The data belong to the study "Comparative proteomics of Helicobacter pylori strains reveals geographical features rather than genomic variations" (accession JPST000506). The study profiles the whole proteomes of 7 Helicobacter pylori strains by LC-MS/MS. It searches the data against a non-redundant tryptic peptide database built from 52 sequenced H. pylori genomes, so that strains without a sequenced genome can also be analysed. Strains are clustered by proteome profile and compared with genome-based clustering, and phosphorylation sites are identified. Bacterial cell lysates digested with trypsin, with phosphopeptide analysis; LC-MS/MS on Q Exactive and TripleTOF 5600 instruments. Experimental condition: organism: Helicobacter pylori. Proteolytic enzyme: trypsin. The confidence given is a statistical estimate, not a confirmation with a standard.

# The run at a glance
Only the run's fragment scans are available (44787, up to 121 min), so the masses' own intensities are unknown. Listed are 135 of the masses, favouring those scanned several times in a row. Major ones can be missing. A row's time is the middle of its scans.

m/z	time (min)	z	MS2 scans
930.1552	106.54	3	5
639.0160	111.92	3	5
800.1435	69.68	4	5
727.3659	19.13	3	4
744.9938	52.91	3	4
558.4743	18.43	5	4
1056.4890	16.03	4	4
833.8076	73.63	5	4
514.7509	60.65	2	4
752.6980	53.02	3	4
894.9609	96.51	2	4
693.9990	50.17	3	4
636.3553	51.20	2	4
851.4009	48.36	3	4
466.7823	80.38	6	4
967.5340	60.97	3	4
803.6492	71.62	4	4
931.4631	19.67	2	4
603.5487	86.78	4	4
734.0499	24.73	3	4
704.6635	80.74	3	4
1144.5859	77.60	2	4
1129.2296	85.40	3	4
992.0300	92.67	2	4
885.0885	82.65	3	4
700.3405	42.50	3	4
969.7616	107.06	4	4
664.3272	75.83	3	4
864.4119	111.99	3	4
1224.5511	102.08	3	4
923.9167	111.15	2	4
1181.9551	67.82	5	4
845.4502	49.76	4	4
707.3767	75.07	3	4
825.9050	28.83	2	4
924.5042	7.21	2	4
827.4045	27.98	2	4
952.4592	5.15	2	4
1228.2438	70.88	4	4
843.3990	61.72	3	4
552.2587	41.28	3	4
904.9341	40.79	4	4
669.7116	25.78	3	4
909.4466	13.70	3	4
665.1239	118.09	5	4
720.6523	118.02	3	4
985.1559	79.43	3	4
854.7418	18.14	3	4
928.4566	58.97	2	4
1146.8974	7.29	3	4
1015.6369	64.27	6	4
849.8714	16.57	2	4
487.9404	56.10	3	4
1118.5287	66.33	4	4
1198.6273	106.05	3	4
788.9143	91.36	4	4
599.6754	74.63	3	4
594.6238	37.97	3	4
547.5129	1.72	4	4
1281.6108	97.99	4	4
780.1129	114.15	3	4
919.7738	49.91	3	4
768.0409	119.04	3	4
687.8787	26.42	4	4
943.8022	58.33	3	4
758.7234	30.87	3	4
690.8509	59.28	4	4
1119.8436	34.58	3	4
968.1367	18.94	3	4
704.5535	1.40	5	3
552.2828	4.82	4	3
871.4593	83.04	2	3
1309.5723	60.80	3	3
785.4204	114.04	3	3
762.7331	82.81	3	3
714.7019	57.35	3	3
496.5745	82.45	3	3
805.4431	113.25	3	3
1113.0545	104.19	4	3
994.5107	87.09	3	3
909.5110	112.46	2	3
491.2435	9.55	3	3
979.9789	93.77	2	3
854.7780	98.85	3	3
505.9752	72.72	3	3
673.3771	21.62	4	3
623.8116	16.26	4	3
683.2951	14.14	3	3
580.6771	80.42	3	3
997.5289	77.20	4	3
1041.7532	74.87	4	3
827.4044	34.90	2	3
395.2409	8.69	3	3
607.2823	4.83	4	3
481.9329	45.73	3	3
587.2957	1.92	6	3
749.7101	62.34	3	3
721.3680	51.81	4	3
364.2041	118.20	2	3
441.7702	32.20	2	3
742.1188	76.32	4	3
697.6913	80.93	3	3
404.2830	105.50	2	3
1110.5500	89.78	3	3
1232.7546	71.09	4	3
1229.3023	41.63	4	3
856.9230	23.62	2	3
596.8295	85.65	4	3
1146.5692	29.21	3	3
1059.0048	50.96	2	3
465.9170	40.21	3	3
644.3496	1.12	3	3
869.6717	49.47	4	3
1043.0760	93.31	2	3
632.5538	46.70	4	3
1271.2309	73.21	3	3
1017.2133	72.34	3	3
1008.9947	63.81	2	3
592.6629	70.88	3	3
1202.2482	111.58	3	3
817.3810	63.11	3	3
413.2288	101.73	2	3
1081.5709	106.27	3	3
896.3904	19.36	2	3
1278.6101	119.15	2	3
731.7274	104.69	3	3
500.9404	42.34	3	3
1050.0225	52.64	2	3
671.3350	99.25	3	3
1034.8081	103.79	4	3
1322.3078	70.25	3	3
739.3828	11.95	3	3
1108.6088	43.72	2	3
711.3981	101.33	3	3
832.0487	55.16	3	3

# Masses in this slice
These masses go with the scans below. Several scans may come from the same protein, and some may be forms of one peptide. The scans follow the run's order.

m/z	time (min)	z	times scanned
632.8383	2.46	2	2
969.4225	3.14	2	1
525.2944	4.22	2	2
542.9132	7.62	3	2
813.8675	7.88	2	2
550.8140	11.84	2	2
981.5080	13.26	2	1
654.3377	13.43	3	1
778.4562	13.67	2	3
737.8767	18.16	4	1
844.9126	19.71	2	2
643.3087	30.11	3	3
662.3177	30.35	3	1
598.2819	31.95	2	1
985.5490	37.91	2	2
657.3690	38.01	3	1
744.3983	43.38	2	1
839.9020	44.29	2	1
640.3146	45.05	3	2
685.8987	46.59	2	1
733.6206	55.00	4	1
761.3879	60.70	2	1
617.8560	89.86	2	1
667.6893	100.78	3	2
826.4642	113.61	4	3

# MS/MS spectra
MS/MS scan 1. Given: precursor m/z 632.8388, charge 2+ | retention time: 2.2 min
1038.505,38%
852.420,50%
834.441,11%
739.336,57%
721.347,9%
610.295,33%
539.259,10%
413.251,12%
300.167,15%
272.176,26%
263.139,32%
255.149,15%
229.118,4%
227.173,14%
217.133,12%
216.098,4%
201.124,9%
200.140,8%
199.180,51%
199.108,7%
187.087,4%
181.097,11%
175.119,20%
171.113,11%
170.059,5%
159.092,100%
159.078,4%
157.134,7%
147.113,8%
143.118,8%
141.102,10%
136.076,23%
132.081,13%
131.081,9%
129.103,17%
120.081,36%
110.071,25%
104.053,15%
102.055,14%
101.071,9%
Peptide call: LLWLEANSYR
Probability: 99%
Assigned peaks: 102.055 (imm E); 136.076 (imm Y); 159.092 (imm W); 175.119 (y1); 199.180 (a2); 227.173 (b2); 413.251 (b3); 539.259 (y4); 610.295 (y5); 739.336 (y6); 852.420 (y7); 1038.505 (y8)

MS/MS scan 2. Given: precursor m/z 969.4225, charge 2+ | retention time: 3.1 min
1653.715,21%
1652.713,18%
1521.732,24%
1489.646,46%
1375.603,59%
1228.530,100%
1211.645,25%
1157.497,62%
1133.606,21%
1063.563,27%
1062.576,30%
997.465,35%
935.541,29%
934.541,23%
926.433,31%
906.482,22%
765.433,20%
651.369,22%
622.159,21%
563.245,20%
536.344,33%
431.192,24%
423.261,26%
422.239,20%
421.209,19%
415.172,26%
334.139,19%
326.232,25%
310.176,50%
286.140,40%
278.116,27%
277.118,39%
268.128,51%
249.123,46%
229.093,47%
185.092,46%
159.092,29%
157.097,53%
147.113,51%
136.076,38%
Peptide call: SPTYNFAC(+57.02)AC(+57.02)DDLLYK
Probability: 99%
Assigned peaks: 136.076 (imm Y); 147.113 (y1); 157.097 (a2); 185.092 (b2); 268.128 (b3-H2O); 278.116 (YN internal); 286.140 (b3); 310.176 (y2); 423.261 (y3); 431.192 (b4-H2O); 536.344 (y4); 563.245 (b5); 651.369 (y5); 926.433 (y7); 997.465 (y8); 1157.497 (y9); 1228.530 (y10); 1375.603 (y11); 1489.646 (y12); 1652.713 (y13); 1653.715 (y13 iso1)

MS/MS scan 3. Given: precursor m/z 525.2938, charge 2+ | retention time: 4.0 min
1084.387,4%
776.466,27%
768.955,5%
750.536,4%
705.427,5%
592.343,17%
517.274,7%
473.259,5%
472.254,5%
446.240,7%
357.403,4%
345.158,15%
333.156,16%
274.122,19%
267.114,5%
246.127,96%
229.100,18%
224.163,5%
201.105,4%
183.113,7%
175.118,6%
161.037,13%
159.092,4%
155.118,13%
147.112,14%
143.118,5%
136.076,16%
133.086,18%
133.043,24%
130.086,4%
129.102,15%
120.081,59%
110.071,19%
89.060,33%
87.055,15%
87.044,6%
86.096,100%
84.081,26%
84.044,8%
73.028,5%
Peptide call: C(+57.02)LALFNALK
Probability: 99%
Assigned peaks: 84.081 (imm K-NH3); 86.096 (imm L/I); 87.055 (imm N); 120.081 (imm F); 129.102 (y1-H2O); 130.086 (y1-NH3); 133.043 (a1); 147.112 (y1); 246.127 (a2); 274.122 (b2); 333.156 (FNA internal); 345.158 (b3); 446.240 (ALFN internal); 592.343 (y5); 705.427 (y6); 776.466 (y7)

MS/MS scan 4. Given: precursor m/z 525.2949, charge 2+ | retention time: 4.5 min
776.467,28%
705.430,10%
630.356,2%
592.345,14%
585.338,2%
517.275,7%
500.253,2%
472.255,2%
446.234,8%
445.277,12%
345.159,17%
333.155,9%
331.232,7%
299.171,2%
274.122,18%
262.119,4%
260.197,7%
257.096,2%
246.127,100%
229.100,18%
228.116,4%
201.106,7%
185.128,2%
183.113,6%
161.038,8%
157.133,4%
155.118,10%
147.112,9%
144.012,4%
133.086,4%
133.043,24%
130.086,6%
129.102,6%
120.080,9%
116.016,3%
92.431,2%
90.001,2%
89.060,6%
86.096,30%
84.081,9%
The same precursor as scan 3. The peaks in common include scan 3's b2, b3, y1, y5, y6 and y7.
Peptide call: C(+57.02)LALFNALK
Probability: 99%
Assigned peaks: 84.081 (imm K-NH3); 86.096 (imm L/I); 120.080 (imm F); 129.102 (y1-H2O); 130.086 (y1-NH3); 133.043 (a1); 147.112 (y1); 157.133 (LA-CO internal); 185.128 (LA internal); 246.127 (a2); 260.197 (y2); 262.119 (FN internal); 274.122 (b2); 299.171 (NAL internal); 331.232 (y3); 333.155 (FNA internal); 345.159 (b3); 445.277 (y4); 592.345 (y5); 705.430 (y6); 776.467 (y7)

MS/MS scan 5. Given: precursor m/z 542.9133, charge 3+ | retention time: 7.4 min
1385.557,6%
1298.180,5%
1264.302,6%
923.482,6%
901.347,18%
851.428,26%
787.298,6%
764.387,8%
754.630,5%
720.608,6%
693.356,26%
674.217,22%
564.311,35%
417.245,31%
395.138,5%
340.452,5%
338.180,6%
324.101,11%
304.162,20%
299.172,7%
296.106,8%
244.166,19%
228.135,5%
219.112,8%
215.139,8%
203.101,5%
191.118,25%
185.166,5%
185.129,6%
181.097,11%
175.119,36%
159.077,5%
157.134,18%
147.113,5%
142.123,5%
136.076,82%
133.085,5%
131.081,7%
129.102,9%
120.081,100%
Peptide call: AFYC(+57.02)YASAEFLER
Probability: 99%
Assigned peaks: 120.081 (imm F); 131.081 (AS-CO internal); 136.076 (imm Y); 159.077 (AS internal); 175.119 (y1); 191.118 (a2); 219.112 (b2); 296.106 (YC(+57.02)-CO internal); 304.162 (y2); 324.101 (YC(+57.02) internal); 338.180 (y5-H2O++); 395.138 (C(+57.02)YA internal); 417.245 (y3); 564.311 (y4); 693.356 (y5); 764.387 (y6); 851.428 (y7)

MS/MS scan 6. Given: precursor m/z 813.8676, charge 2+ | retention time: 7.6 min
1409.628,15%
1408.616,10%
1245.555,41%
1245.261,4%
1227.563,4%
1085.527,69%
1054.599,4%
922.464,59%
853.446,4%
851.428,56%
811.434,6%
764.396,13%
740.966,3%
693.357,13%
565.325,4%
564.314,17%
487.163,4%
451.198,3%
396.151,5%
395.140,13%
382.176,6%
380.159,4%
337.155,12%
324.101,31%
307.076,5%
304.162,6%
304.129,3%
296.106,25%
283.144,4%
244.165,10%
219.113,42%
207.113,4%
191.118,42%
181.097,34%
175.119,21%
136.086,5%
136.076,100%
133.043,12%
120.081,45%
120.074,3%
The same neutral mass as scan 5, in a different charge state and at about the same time. Shared peaks include scan 5's b2, y1, y2, y4, y5, y6 and y7.
Peptide call: AFYC(+57.02)YASAEFLER
Probability: 99%
Assigned peaks: 120.081 (imm F); 133.043 (imm C(cam)); 136.076 (imm Y); 175.119 (y1); 191.118 (a2); 219.113 (b2); 296.106 (YC(+57.02)-CO internal); 304.162 (y2); 324.101 (YC(+57.02) internal); 382.176 (b3); 395.140 (C(+57.02)YA internal); 487.163 (YC(+57.02)Y internal); 564.314 (y4); 693.357 (y5); 764.396 (y6); 851.428 (y7); 922.464 (y8); 1085.527 (y9); 1245.555 (y10); 1408.616 (y11); 1409.628 (y11 iso1)

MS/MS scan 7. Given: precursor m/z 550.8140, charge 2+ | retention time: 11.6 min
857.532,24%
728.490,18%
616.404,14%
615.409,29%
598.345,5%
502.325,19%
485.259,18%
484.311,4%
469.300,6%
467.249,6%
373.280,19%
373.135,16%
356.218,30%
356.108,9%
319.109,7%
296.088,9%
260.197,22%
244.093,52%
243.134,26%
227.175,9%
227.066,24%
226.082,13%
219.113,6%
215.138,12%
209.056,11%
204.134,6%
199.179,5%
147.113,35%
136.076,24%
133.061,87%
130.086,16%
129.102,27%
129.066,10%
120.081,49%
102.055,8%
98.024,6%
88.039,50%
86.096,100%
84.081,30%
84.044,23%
Peptide call: DQEILEILK
Probability: 99%
Assigned peaks: 84.044 (imm E-H2O); 84.081 (imm K-NH3); 86.096 (imm L/I); 88.039 (a1); 102.055 (imm E); 129.102 (y1-H2O); 130.086 (y1-NH3); 147.113 (y1); 199.179 (IL-CO internal); 215.138 (EI-CO internal); 226.082 (b2-H2O); 227.066 (b2-NH3); 227.175 (IL internal); 243.134 (EI internal); 244.093 (b2); 260.197 (y2); 356.108 (b3-NH3); 356.218 (EIL internal); 373.135 (b3); 373.280 (y3); 469.300 (ILEI internal); 484.311 (y4-H2O); 485.259 (EILE internal); 502.325 (y4); 615.409 (y5); 728.490 (y6); 857.532 (y7)

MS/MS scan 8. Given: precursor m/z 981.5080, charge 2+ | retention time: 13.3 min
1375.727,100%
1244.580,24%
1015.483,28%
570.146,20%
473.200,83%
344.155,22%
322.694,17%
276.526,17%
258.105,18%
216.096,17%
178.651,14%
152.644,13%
Peptide call: TNQEIPQIITSFQANEK via the M+1 peak
Probability: 90%
Assigned peaks: 216.096 (b2); 344.155 (b3); 473.200 (b4); 1375.727 (y12)

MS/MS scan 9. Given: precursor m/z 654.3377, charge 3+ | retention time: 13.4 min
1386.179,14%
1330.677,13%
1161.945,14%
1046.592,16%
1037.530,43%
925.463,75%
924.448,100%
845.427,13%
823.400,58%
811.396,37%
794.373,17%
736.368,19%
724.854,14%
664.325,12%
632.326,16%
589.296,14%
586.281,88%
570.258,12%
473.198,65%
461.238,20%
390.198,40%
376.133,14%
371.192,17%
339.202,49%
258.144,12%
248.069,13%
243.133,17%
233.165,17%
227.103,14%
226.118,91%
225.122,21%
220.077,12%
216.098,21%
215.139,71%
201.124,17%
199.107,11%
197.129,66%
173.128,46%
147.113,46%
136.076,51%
Peptide call: TNQEIPQIITSFQANEK
Probability: 99%
Assigned peaks: 147.113 (y1); 197.129 (IT-H2O internal); 215.139 (IT internal); 216.098 (b2); 225.122 (EI-H2O internal); 226.118 (PQ internal); 243.133 (EI internal); 258.144 (y2-H2O); 339.202 (IPQ internal); 371.192 (QEI internal); 390.198 (y3); 461.238 (y4); 473.198 (b4); 586.281 (b5); 589.296 (y5); 736.368 (y6); 794.373 (b7-NH3); 811.396 (b7); 823.400 (y7); 924.448 (y8); 1037.530 (y9)

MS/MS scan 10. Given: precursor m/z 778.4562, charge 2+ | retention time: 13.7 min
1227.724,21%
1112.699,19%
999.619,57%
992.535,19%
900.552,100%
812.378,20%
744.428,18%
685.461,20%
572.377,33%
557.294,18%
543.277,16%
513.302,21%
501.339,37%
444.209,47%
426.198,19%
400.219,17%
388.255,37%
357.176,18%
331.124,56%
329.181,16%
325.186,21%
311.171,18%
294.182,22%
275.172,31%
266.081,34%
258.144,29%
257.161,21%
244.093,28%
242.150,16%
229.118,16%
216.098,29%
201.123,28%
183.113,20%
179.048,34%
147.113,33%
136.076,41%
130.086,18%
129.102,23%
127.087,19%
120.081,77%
Peptide call: LSQDLVSQIALIQK
Probability: 99%
Assigned peaks: 129.102 (y1-H2O); 130.086 (y1-NH3); 147.113 (y1); 183.113 (b2-H2O); 201.123 (b2); 216.098 (SQ internal); 229.118 (DL internal); 242.150 (QI internal); 244.093 (QD internal); 257.161 (y2-H2O); 258.144 (y2-NH3); 275.172 (y2); 311.171 (b3-H2O); 329.181 (b3); 331.124 (SQD internal); 357.176 (QDL internal); 388.255 (y3); 400.219 (SQIA internal); 426.198 (b4-H2O); 444.209 (b4); 501.339 (y4); 557.294 (b5); 572.377 (y5); 685.461 (y6); 900.552 (y8); 999.619 (y9); 1112.699 (y10); 1227.724 (y11)

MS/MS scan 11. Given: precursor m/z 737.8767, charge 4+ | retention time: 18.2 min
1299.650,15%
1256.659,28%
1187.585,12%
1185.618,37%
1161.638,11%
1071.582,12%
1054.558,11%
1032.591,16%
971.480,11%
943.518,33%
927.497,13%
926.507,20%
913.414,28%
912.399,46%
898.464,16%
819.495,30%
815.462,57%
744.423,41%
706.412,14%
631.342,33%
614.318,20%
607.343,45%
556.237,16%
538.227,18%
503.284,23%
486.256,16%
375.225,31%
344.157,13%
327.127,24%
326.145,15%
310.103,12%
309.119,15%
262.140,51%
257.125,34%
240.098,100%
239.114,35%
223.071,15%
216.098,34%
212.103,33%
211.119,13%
Peptide call: QQSQTLEDLRNEIHANQQAIQQLDK
Probability: 99%
Assigned peaks: 216.098 (QS internal); 239.114 (b2-H2O); 240.098 (b2-NH3); 257.125 (b2); 262.140 (y2); 326.145 (b3-H2O); 327.127 (b3-NH3); 344.157 (b3); 375.225 (y3); 486.256 (y4-NH3); 503.284 (y4); 556.237 (b5-NH3); 614.318 (y5-NH3); 631.342 (y5); 744.423 (y6); 815.462 (y7); 912.399 (b8-H2O); 926.507 (y8-NH3); 943.518 (y8); 1054.558 (y9-NH3); 1071.582 (y9); 1185.618 (y10); 1256.659 (y11)

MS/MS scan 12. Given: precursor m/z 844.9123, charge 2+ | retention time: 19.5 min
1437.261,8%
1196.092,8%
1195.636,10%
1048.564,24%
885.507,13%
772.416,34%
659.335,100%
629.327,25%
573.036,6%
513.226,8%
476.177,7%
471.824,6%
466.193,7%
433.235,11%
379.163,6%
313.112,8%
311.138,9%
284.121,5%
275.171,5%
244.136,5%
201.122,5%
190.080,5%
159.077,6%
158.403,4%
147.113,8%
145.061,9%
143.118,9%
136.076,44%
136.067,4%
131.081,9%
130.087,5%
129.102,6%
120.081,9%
Peptide call: SAN(+0.98)GYFYLLPESAQK
Probability: 90%
Assigned peaks: 120.081 (imm F); 129.102 (y1-H2O); 130.087 (y1-NH3); 131.081 (a2); 136.076 (imm Y); 147.113 (y1); 159.077 (b2); 275.171 (y2); 311.138 (YF internal); 313.112 (b4-H2O); 433.235 (y4); 476.177 (b5-H2O); 513.226 (PESAQ internal); 659.335 (y6); 772.416 (y7); 885.507 (y8); 1048.564 (y9); 1195.636 (y10)

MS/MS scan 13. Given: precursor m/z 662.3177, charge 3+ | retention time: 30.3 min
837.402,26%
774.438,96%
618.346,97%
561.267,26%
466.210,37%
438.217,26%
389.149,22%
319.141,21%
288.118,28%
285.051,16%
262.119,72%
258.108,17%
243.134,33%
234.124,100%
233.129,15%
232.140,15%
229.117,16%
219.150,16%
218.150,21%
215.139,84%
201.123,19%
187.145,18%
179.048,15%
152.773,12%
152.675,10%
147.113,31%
Peptide call: (+57.02)-GFGFVEMQEEGVSEAIAK
Probability: 40%
Alternatives: something unlisted (confidence 60%)
Assigned peaks: 147.113 (y1); 201.123 (y2-NH3); 218.150 (y2); 229.117 (VE internal); 234.124 (a2); 258.108 (QE internal); 262.119 (b2); 288.118 (SEA internal); 319.141 (b3); 389.149 (EMQ internal); 438.217 (a4); 466.210 (b4); 618.346 (y6); 774.438 (y8)

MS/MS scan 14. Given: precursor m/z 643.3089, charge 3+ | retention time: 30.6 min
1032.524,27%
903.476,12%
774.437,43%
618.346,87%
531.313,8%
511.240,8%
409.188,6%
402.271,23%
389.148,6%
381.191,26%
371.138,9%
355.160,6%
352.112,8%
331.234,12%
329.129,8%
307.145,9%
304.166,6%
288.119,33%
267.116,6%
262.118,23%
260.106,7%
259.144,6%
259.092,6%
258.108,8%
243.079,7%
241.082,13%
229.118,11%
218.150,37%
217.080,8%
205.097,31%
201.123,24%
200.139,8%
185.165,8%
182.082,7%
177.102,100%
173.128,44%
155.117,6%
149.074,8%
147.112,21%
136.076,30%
Peptide call: GFGFVEMQEEGVSEAIAK
Probability: 99%
Assigned peaks: 147.112 (y1); 177.102 (a2); 200.139 (y2-H2O); 201.123 (y2-NH3); 205.097 (b2); 217.080 (SE internal); 218.150 (y2); 229.118 (VE internal); 241.082 (EE-H2O internal); 258.108 (QE internal); 259.092 (EE internal); 260.106 (MQ internal); 262.118 (b3); 288.119 (SEA internal); 304.166 (GFV internal); 331.234 (y3); 371.138 (EMQ-H2O internal); 381.191 (a4); 389.148 (EMQ internal); 402.271 (y4); 409.188 (b4); 531.313 (y5); 618.346 (y6); 774.437 (y8); 903.476 (y9); 1032.524 (y10)

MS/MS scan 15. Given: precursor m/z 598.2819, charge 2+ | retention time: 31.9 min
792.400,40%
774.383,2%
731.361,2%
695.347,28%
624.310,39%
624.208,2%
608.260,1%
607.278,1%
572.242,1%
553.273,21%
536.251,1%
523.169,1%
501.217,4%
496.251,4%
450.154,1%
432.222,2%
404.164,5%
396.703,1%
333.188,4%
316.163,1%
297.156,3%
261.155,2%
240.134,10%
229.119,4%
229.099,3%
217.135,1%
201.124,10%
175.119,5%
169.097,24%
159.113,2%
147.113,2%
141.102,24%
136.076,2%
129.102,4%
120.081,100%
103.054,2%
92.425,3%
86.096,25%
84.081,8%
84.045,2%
Peptide call: C(+39.99)LFPAAGYGTR
Probability: 70%
Alternatives: something unlisted (confidence 30%)
Assigned peaks: 86.096 (imm L/I); 120.081 (imm F); 136.076 (imm Y); 141.102 (PA-CO internal); 169.097 (PA internal); 175.119 (y1); 229.099 (a2); 240.134 (PAA internal); 297.156 (PAAG internal); 316.163 (y3-NH3); 333.188 (y3); 396.703 (y8++); 404.164 (b3); 496.251 (y4); 501.217 (b4); 536.251 (y5-NH3); 553.273 (y5); 607.278 (y6-NH3); 624.310 (y6); 695.347 (y7); 774.383 (y8-H2O); 792.400 (y8)

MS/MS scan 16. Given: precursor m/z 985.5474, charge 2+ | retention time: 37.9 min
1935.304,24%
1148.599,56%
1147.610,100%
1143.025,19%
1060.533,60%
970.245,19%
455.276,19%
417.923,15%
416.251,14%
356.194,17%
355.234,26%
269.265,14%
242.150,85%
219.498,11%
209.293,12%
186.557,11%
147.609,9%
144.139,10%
Peptide call: LQILQNIPAYALSEPTAK
Probability: 60%
Alternatives: something unlisted (confidence 40%)
Assigned peaks: 242.150 (b2); 355.234 (b3); 356.194 (LQN internal); 416.251 (y4); 1147.610 (y11)

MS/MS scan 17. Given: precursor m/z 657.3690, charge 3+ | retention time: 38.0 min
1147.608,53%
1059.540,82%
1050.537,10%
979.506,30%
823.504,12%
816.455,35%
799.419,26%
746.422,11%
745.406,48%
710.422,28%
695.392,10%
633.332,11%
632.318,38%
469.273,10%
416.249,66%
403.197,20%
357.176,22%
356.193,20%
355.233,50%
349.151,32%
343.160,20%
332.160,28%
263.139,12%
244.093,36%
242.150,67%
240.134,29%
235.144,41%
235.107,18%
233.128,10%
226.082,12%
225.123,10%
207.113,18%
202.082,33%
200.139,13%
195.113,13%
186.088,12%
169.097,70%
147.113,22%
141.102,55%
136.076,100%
Peptide call: LQILQNIPAYALSEPTAK
Probability: 99%
Assigned peaks: 136.076 (imm Y); 141.102 (PA-CO internal); 147.113 (y1); 169.097 (PA internal); 200.139 (y2-H2O); 207.113 (AY-CO internal); 225.123 (b2-NH3); 235.107 (AY internal); 242.150 (b2); 332.160 (PAY internal); 355.233 (b3); 356.193 (LQN internal); 403.197 (PAYA internal); 416.249 (y4); 469.273 (ILQN internal); 632.318 (y6); 710.422 (b6); 745.406 (y7); 799.419 (y8-NH3); 816.455 (y8); 823.504 (b7); 979.506 (y9); 1050.537 (y10); 1147.608 (y11)

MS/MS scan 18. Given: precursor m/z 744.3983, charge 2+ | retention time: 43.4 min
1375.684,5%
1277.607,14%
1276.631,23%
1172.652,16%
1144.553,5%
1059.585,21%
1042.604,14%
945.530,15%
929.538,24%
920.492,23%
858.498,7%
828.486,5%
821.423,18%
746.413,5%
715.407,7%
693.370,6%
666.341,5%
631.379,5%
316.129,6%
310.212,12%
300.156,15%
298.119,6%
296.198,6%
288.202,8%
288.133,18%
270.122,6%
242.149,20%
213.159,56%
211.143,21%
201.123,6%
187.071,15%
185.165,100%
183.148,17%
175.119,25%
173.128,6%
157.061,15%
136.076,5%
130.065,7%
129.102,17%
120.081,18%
Peptide call: EWLNSLNTLELR
Probability: 99%
Assigned peaks: 175.119 (y1); 288.133 (a2); 288.202 (y2); 298.119 (b2-H2O); 316.129 (b2); 631.379 (y5); 858.498 (y7); 945.530 (y8); 1059.585 (y9); 1172.652 (y10)

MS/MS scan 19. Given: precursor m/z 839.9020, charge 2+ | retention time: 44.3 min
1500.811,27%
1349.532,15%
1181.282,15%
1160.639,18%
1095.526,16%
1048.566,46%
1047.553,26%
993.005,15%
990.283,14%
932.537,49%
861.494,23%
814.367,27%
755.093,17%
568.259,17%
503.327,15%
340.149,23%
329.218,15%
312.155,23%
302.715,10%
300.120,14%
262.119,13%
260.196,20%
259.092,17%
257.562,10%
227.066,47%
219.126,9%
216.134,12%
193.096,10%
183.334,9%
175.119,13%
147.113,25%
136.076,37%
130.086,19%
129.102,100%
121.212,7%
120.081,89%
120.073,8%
Peptide call: not identified

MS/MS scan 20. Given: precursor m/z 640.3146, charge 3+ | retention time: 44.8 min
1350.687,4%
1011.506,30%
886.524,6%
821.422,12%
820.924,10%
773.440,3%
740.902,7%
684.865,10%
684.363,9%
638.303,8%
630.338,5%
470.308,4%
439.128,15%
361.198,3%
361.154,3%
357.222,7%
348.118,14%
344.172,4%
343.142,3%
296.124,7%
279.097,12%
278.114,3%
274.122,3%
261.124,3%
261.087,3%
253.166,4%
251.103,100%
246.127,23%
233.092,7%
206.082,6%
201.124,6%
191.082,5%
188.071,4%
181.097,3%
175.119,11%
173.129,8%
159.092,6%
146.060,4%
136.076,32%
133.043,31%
Peptide call: DYC(+57.02)ISLRPYIYNWR
Probability: 99%
Assigned peaks: 133.043 (imm C(cam)); 136.076 (imm Y); 159.092 (imm W); 173.129 (IS-CO internal); 175.119 (y1); 201.124 (IS internal); 246.127 (C(+57.02)I-CO internal); 251.103 (a2); 261.087 (b2-H2O); 261.124 (PY internal); 274.122 (C(+57.02)I internal); 278.114 (YN internal); 279.097 (b2); 343.142 (C(+57.02)IS-H2O internal); 344.172 (y2-NH3); 357.222 (SLR internal); 361.154 (C(+57.02)IS internal); 361.198 (y2); 439.128 (b3); 470.308 (ISLR internal); 638.303 (y4); 684.363 (y10++); 684.865 (y10++ iso1); 740.902 (y11++); 820.924 (y12++); 821.422 (y12++ iso1); 1011.506 (y7); 1350.687 (y10-NH3)

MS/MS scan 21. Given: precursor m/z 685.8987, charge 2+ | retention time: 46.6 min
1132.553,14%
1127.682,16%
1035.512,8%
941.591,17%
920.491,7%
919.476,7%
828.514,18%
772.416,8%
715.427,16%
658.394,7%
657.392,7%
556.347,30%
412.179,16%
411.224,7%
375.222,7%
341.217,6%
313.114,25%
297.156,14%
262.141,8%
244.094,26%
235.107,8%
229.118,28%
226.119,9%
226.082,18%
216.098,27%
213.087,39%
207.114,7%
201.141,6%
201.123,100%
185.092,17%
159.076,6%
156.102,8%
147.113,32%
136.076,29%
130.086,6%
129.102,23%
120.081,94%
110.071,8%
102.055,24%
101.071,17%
Peptide call: NESVLIVQILDK
Probability: 95%
Assigned peaks: 101.071 (imm Q); 102.055 (imm E); 129.102 (y1-H2O); 130.086 (y1-NH3); 147.113 (y1); 216.098 (a2); 226.082 (b2-H2O); 244.094 (b2); 262.141 (y2); 313.114 (b3-H2O); 341.217 (IVQ internal); 375.222 (y3); 412.179 (b4-H2O); 715.427 (y6); 828.514 (y7); 941.591 (y8); 1127.682 (y10)

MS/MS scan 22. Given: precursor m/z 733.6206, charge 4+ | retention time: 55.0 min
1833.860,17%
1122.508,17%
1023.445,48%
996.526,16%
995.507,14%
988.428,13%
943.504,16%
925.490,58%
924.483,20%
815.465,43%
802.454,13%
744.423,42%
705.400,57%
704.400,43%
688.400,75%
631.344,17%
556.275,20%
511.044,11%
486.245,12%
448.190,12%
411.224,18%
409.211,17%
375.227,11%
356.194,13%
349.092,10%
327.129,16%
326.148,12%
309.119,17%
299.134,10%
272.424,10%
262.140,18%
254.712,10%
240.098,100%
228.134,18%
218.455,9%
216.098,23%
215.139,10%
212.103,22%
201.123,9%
Compared with scan 11, the neutral mass is about 17.02 Da lighter. Recurring here: scan 11's y2, y3, y5, y6, y7 and y8. Moved by the same mass: that scan's b2 to 240.098, b3 to 327.129.
Peptide call: (-17.03)-QQSQTLEDLRNEIHANQQAIQQLDK
Probability: 90%
Assigned peaks: 212.103 (a2); 240.098 (b2); 262.140 (y2); 299.134 (a3); 309.119 (b3-H2O); 327.129 (b3); 375.227 (y3); 631.344 (y5); 744.423 (y6); 815.465 (y7); 943.504 (y8)

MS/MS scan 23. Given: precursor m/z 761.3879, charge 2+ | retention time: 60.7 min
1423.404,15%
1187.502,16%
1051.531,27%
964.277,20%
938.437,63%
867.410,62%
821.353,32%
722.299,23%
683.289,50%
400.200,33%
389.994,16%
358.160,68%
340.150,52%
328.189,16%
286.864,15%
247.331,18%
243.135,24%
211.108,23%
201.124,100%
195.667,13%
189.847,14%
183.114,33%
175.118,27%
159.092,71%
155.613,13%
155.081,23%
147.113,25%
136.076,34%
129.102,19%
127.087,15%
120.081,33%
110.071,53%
Peptide call: EVELLAALYDEEK
Probability: 99%
Assigned peaks: 129.102 (y1-H2O); 136.076 (imm Y); 147.113 (y1); 201.124 (a2); 211.108 (b2-H2O); 243.135 (EL internal); 340.150 (b3-H2O); 358.160 (b3); 683.289 (y5); 867.410 (y7); 1051.531 (y9)

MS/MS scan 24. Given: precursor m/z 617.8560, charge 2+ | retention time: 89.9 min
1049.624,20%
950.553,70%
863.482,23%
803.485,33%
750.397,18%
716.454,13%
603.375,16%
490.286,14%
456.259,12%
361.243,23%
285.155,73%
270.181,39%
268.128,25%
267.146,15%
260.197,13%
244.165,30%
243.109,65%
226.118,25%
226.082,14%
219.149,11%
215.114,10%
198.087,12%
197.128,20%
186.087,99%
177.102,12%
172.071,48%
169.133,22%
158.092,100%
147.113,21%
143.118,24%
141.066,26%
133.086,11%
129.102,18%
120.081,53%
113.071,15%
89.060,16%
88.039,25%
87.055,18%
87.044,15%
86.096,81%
Peptide call: NAVFSLLETLK
Probability: 99%
Assigned peaks: 86.096 (imm L/I); 87.055 (a1); 120.081 (imm F); 129.102 (y1-H2O); 147.113 (y1); 158.092 (a2); 186.087 (b2); 260.197 (y2); 267.146 (b3-H2O); 268.128 (b3-NH3); 285.155 (b3); 361.243 (y3); 490.286 (y4); 603.375 (y5); 716.454 (y6); 803.485 (y7); 950.553 (y8); 1049.624 (y9)

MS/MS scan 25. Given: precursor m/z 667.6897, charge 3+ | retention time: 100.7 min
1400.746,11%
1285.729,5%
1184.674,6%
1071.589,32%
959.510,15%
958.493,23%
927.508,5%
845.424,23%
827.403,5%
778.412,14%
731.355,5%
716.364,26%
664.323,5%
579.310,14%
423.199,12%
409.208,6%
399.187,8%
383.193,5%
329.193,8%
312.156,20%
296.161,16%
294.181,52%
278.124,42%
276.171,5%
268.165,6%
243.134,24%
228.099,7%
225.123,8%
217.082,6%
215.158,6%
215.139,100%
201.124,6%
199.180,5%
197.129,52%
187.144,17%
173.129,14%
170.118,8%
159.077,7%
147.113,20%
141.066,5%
Peptide call: EIASSLDTILLEHGIDFK
Probability: 99%
Assigned peaks: 141.066 (AS-H2O internal); 147.113 (y1); 159.077 (AS internal); 173.129 (SL-CO internal); 201.124 (SL internal); 215.139 (a2); 217.082 (DT internal); 225.123 (b2-H2O); 243.134 (b2); 276.171 (y2-H2O); 294.181 (y2); 296.161 (b3-H2O); 383.193 (b4-H2O); 409.208 (y3); 423.199 (HGID internal); 579.310 (y5); 716.364 (y6); 827.403 (y7-H2O); 845.424 (y7); 927.508 (y17-H2O++); 958.493 (y8); 1071.589 (y9); 1184.674 (y10); 1285.729 (y11); 1400.746 (y12)

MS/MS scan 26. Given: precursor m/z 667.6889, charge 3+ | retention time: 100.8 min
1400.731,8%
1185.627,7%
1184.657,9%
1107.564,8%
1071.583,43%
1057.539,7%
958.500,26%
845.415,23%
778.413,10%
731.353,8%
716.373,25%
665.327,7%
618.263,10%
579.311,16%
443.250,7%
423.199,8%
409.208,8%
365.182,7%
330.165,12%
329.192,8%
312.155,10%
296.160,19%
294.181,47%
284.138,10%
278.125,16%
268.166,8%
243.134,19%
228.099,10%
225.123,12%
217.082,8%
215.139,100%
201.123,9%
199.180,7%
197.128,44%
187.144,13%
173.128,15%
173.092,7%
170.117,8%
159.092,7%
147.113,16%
The same precursor as scan 25 and at about the same time. The peaks in common include that scan's y3, y5, y6, y7, y8, y9, y10 and y12.
Peptide call: EIASSLDTILLEHGIDFK
Probability: 99%
Assigned peaks: 147.113 (y1); 173.128 (SL-CO internal); 201.123 (SL internal); 215.139 (a2); 217.082 (DT internal); 225.123 (b2-H2O); 243.134 (b2); 294.181 (y2); 296.160 (b3-H2O); 312.155 (LDT-H2O internal); 330.165 (LDT internal); 409.208 (y3); 423.199 (HGID internal); 443.250 (LDTI internal); 579.311 (y5); 716.373 (y6); 845.415 (y7); 958.500 (y8); 1071.583 (y9); 1184.657 (y10); 1400.731 (y12)

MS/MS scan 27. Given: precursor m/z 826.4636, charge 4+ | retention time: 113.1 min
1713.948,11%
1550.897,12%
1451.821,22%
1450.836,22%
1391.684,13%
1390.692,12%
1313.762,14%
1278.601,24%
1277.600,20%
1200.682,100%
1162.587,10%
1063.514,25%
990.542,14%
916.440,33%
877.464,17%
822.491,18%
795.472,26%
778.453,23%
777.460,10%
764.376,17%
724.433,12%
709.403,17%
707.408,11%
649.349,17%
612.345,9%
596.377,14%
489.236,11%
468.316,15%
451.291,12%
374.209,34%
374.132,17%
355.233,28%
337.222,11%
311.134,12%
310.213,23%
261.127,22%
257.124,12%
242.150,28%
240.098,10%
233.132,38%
Peptide call: QILIQQALGSNDPIVYVHLPIILDETSGKK
Probability: 90%
Assigned peaks: 242.150 (b2); 257.124 (QQ internal); 310.213 (PIV internal); 337.222 (b3-H2O); 355.233 (b3); 374.132 (GSND internal); 451.291 (b4-NH3); 468.316 (b4); 596.377 (b5); 649.349 (y6); 707.408 (b6-NH3); 709.403 (PIVYVH internal); 724.433 (b6); 764.376 (y7); 777.460 (b7-H2O); 778.453 (b7-NH3); 795.472 (b7); 877.464 (y8); 990.542 (y9); 1200.682 (y11); 1313.762 (y12); 1450.836 (y13)

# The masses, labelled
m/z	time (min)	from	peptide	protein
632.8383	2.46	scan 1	LLWLEANSYR	Tetratricopeptide repeat protein (A0AAE5U7Y0)
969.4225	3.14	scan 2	SPTYNFAC(+57.02)AC(+57.02)DDLLYK	gltX2
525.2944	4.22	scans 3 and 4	C(+57.02)LALFNALK	a variant or close relative of gltX2
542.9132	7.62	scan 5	AFYC(+57.02)YASAEFLER	gltX2
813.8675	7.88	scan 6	AFYC(+57.02)YASAEFLER	gltX2
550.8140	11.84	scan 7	DQEILEILK	gltX2
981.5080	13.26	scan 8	TNQEIPQIITSFQANEK via the M+1 peak	a variant or close relative of mutS2
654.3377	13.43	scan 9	TNQEIPQIITSFQANEK	a variant or close relative of mutS2
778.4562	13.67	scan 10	LSQDLVSQIALIQK	Tetratricopeptide repeat protein (A0AAE5U7Y0)
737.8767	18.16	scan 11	QQSQTLEDLRNEIHANQQAIQQLDK	Tetratricopeptide repeat protein (A0AAE5U7Y0)
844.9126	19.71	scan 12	SAN(+0.98)GYFYLLPESAQK	mutS2
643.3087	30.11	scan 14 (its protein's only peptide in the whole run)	GFGFVEMQEEGVSEAIAK	RNA-binding protein (A0A083YF93) (rests on one peptide)
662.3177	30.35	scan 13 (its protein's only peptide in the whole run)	(+57.02)-GFGFVEMQEEGVSEAIAK (only a guess)	RNA-binding protein (A0A083YF93), if the peptide is right (rests on one peptide)
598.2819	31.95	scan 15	C(+39.99)LFPAAGYGTR (uncertain)	galU, if the peptide is right
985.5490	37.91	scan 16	LQILQNIPAYALSEPTAK (uncertain)	a variant or close relative of Uroporphyrinogen-III synthase (A0AAE7TRF2), if the peptide is right
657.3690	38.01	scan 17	LQILQNIPAYALSEPTAK	a variant or close relative of Uroporphyrinogen-III synthase (A0AAE7TRF2)
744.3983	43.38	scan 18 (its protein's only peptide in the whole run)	EWLNSLNTLELR	dapF (rests on one peptide)
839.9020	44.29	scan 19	unassigned	-
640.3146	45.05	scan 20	DYC(+57.02)ISLRPYIYNWR	Tat pathway signal sequence domain protein (A0A438XZG8)
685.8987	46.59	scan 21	NESVLIVQILDK	mutS2
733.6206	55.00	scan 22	(-17.03)-QQSQTLEDLRNEIHANQQAIQQLDK	Tetratricopeptide repeat protein (A0AAE5U7Y0)
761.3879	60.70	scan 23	EVELLAALYDEEK	mutS2
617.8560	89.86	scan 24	NAVFSLLETLK	Uroporphyrinogen-III synthase (A0AAE7TRF2)
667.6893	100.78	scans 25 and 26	EIASSLDTILLEHGIDFK	Uroporphyrinogen-III synthase (A0AAE7TRF2)
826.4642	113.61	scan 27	QILIQQALGSNDPIVYVHLPIILDETSGKK	a variant or close relative of gltX2

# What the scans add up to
- Scans 1, 10, 11 and 22: 3 peptides of Tetratricopeptide repeat protein (BB406_07560, A0AAE5U7Y0). These scans cover residues 105-129, 141-154 and 229-238 of its 331 residues.
- Scans 2, 3, 4, 5, 6, 7 and 27: 5 peptides of GlutamylGlutaminyl-tRNA synthetase (gltX2, O25360) or of its close relatives.
- Scans 8, 9, 12, 21 and 23: 4 peptides of Endonuclease MutS2 (mutS2, O25338) or of its close relatives.
- Scans 17, 24, 25 and 26: 3 peptides of Uroporphyrinogen-III synthase (HG562_05995, A0AAE7TRF2) or of its close relatives. Scan 16 may belong here too.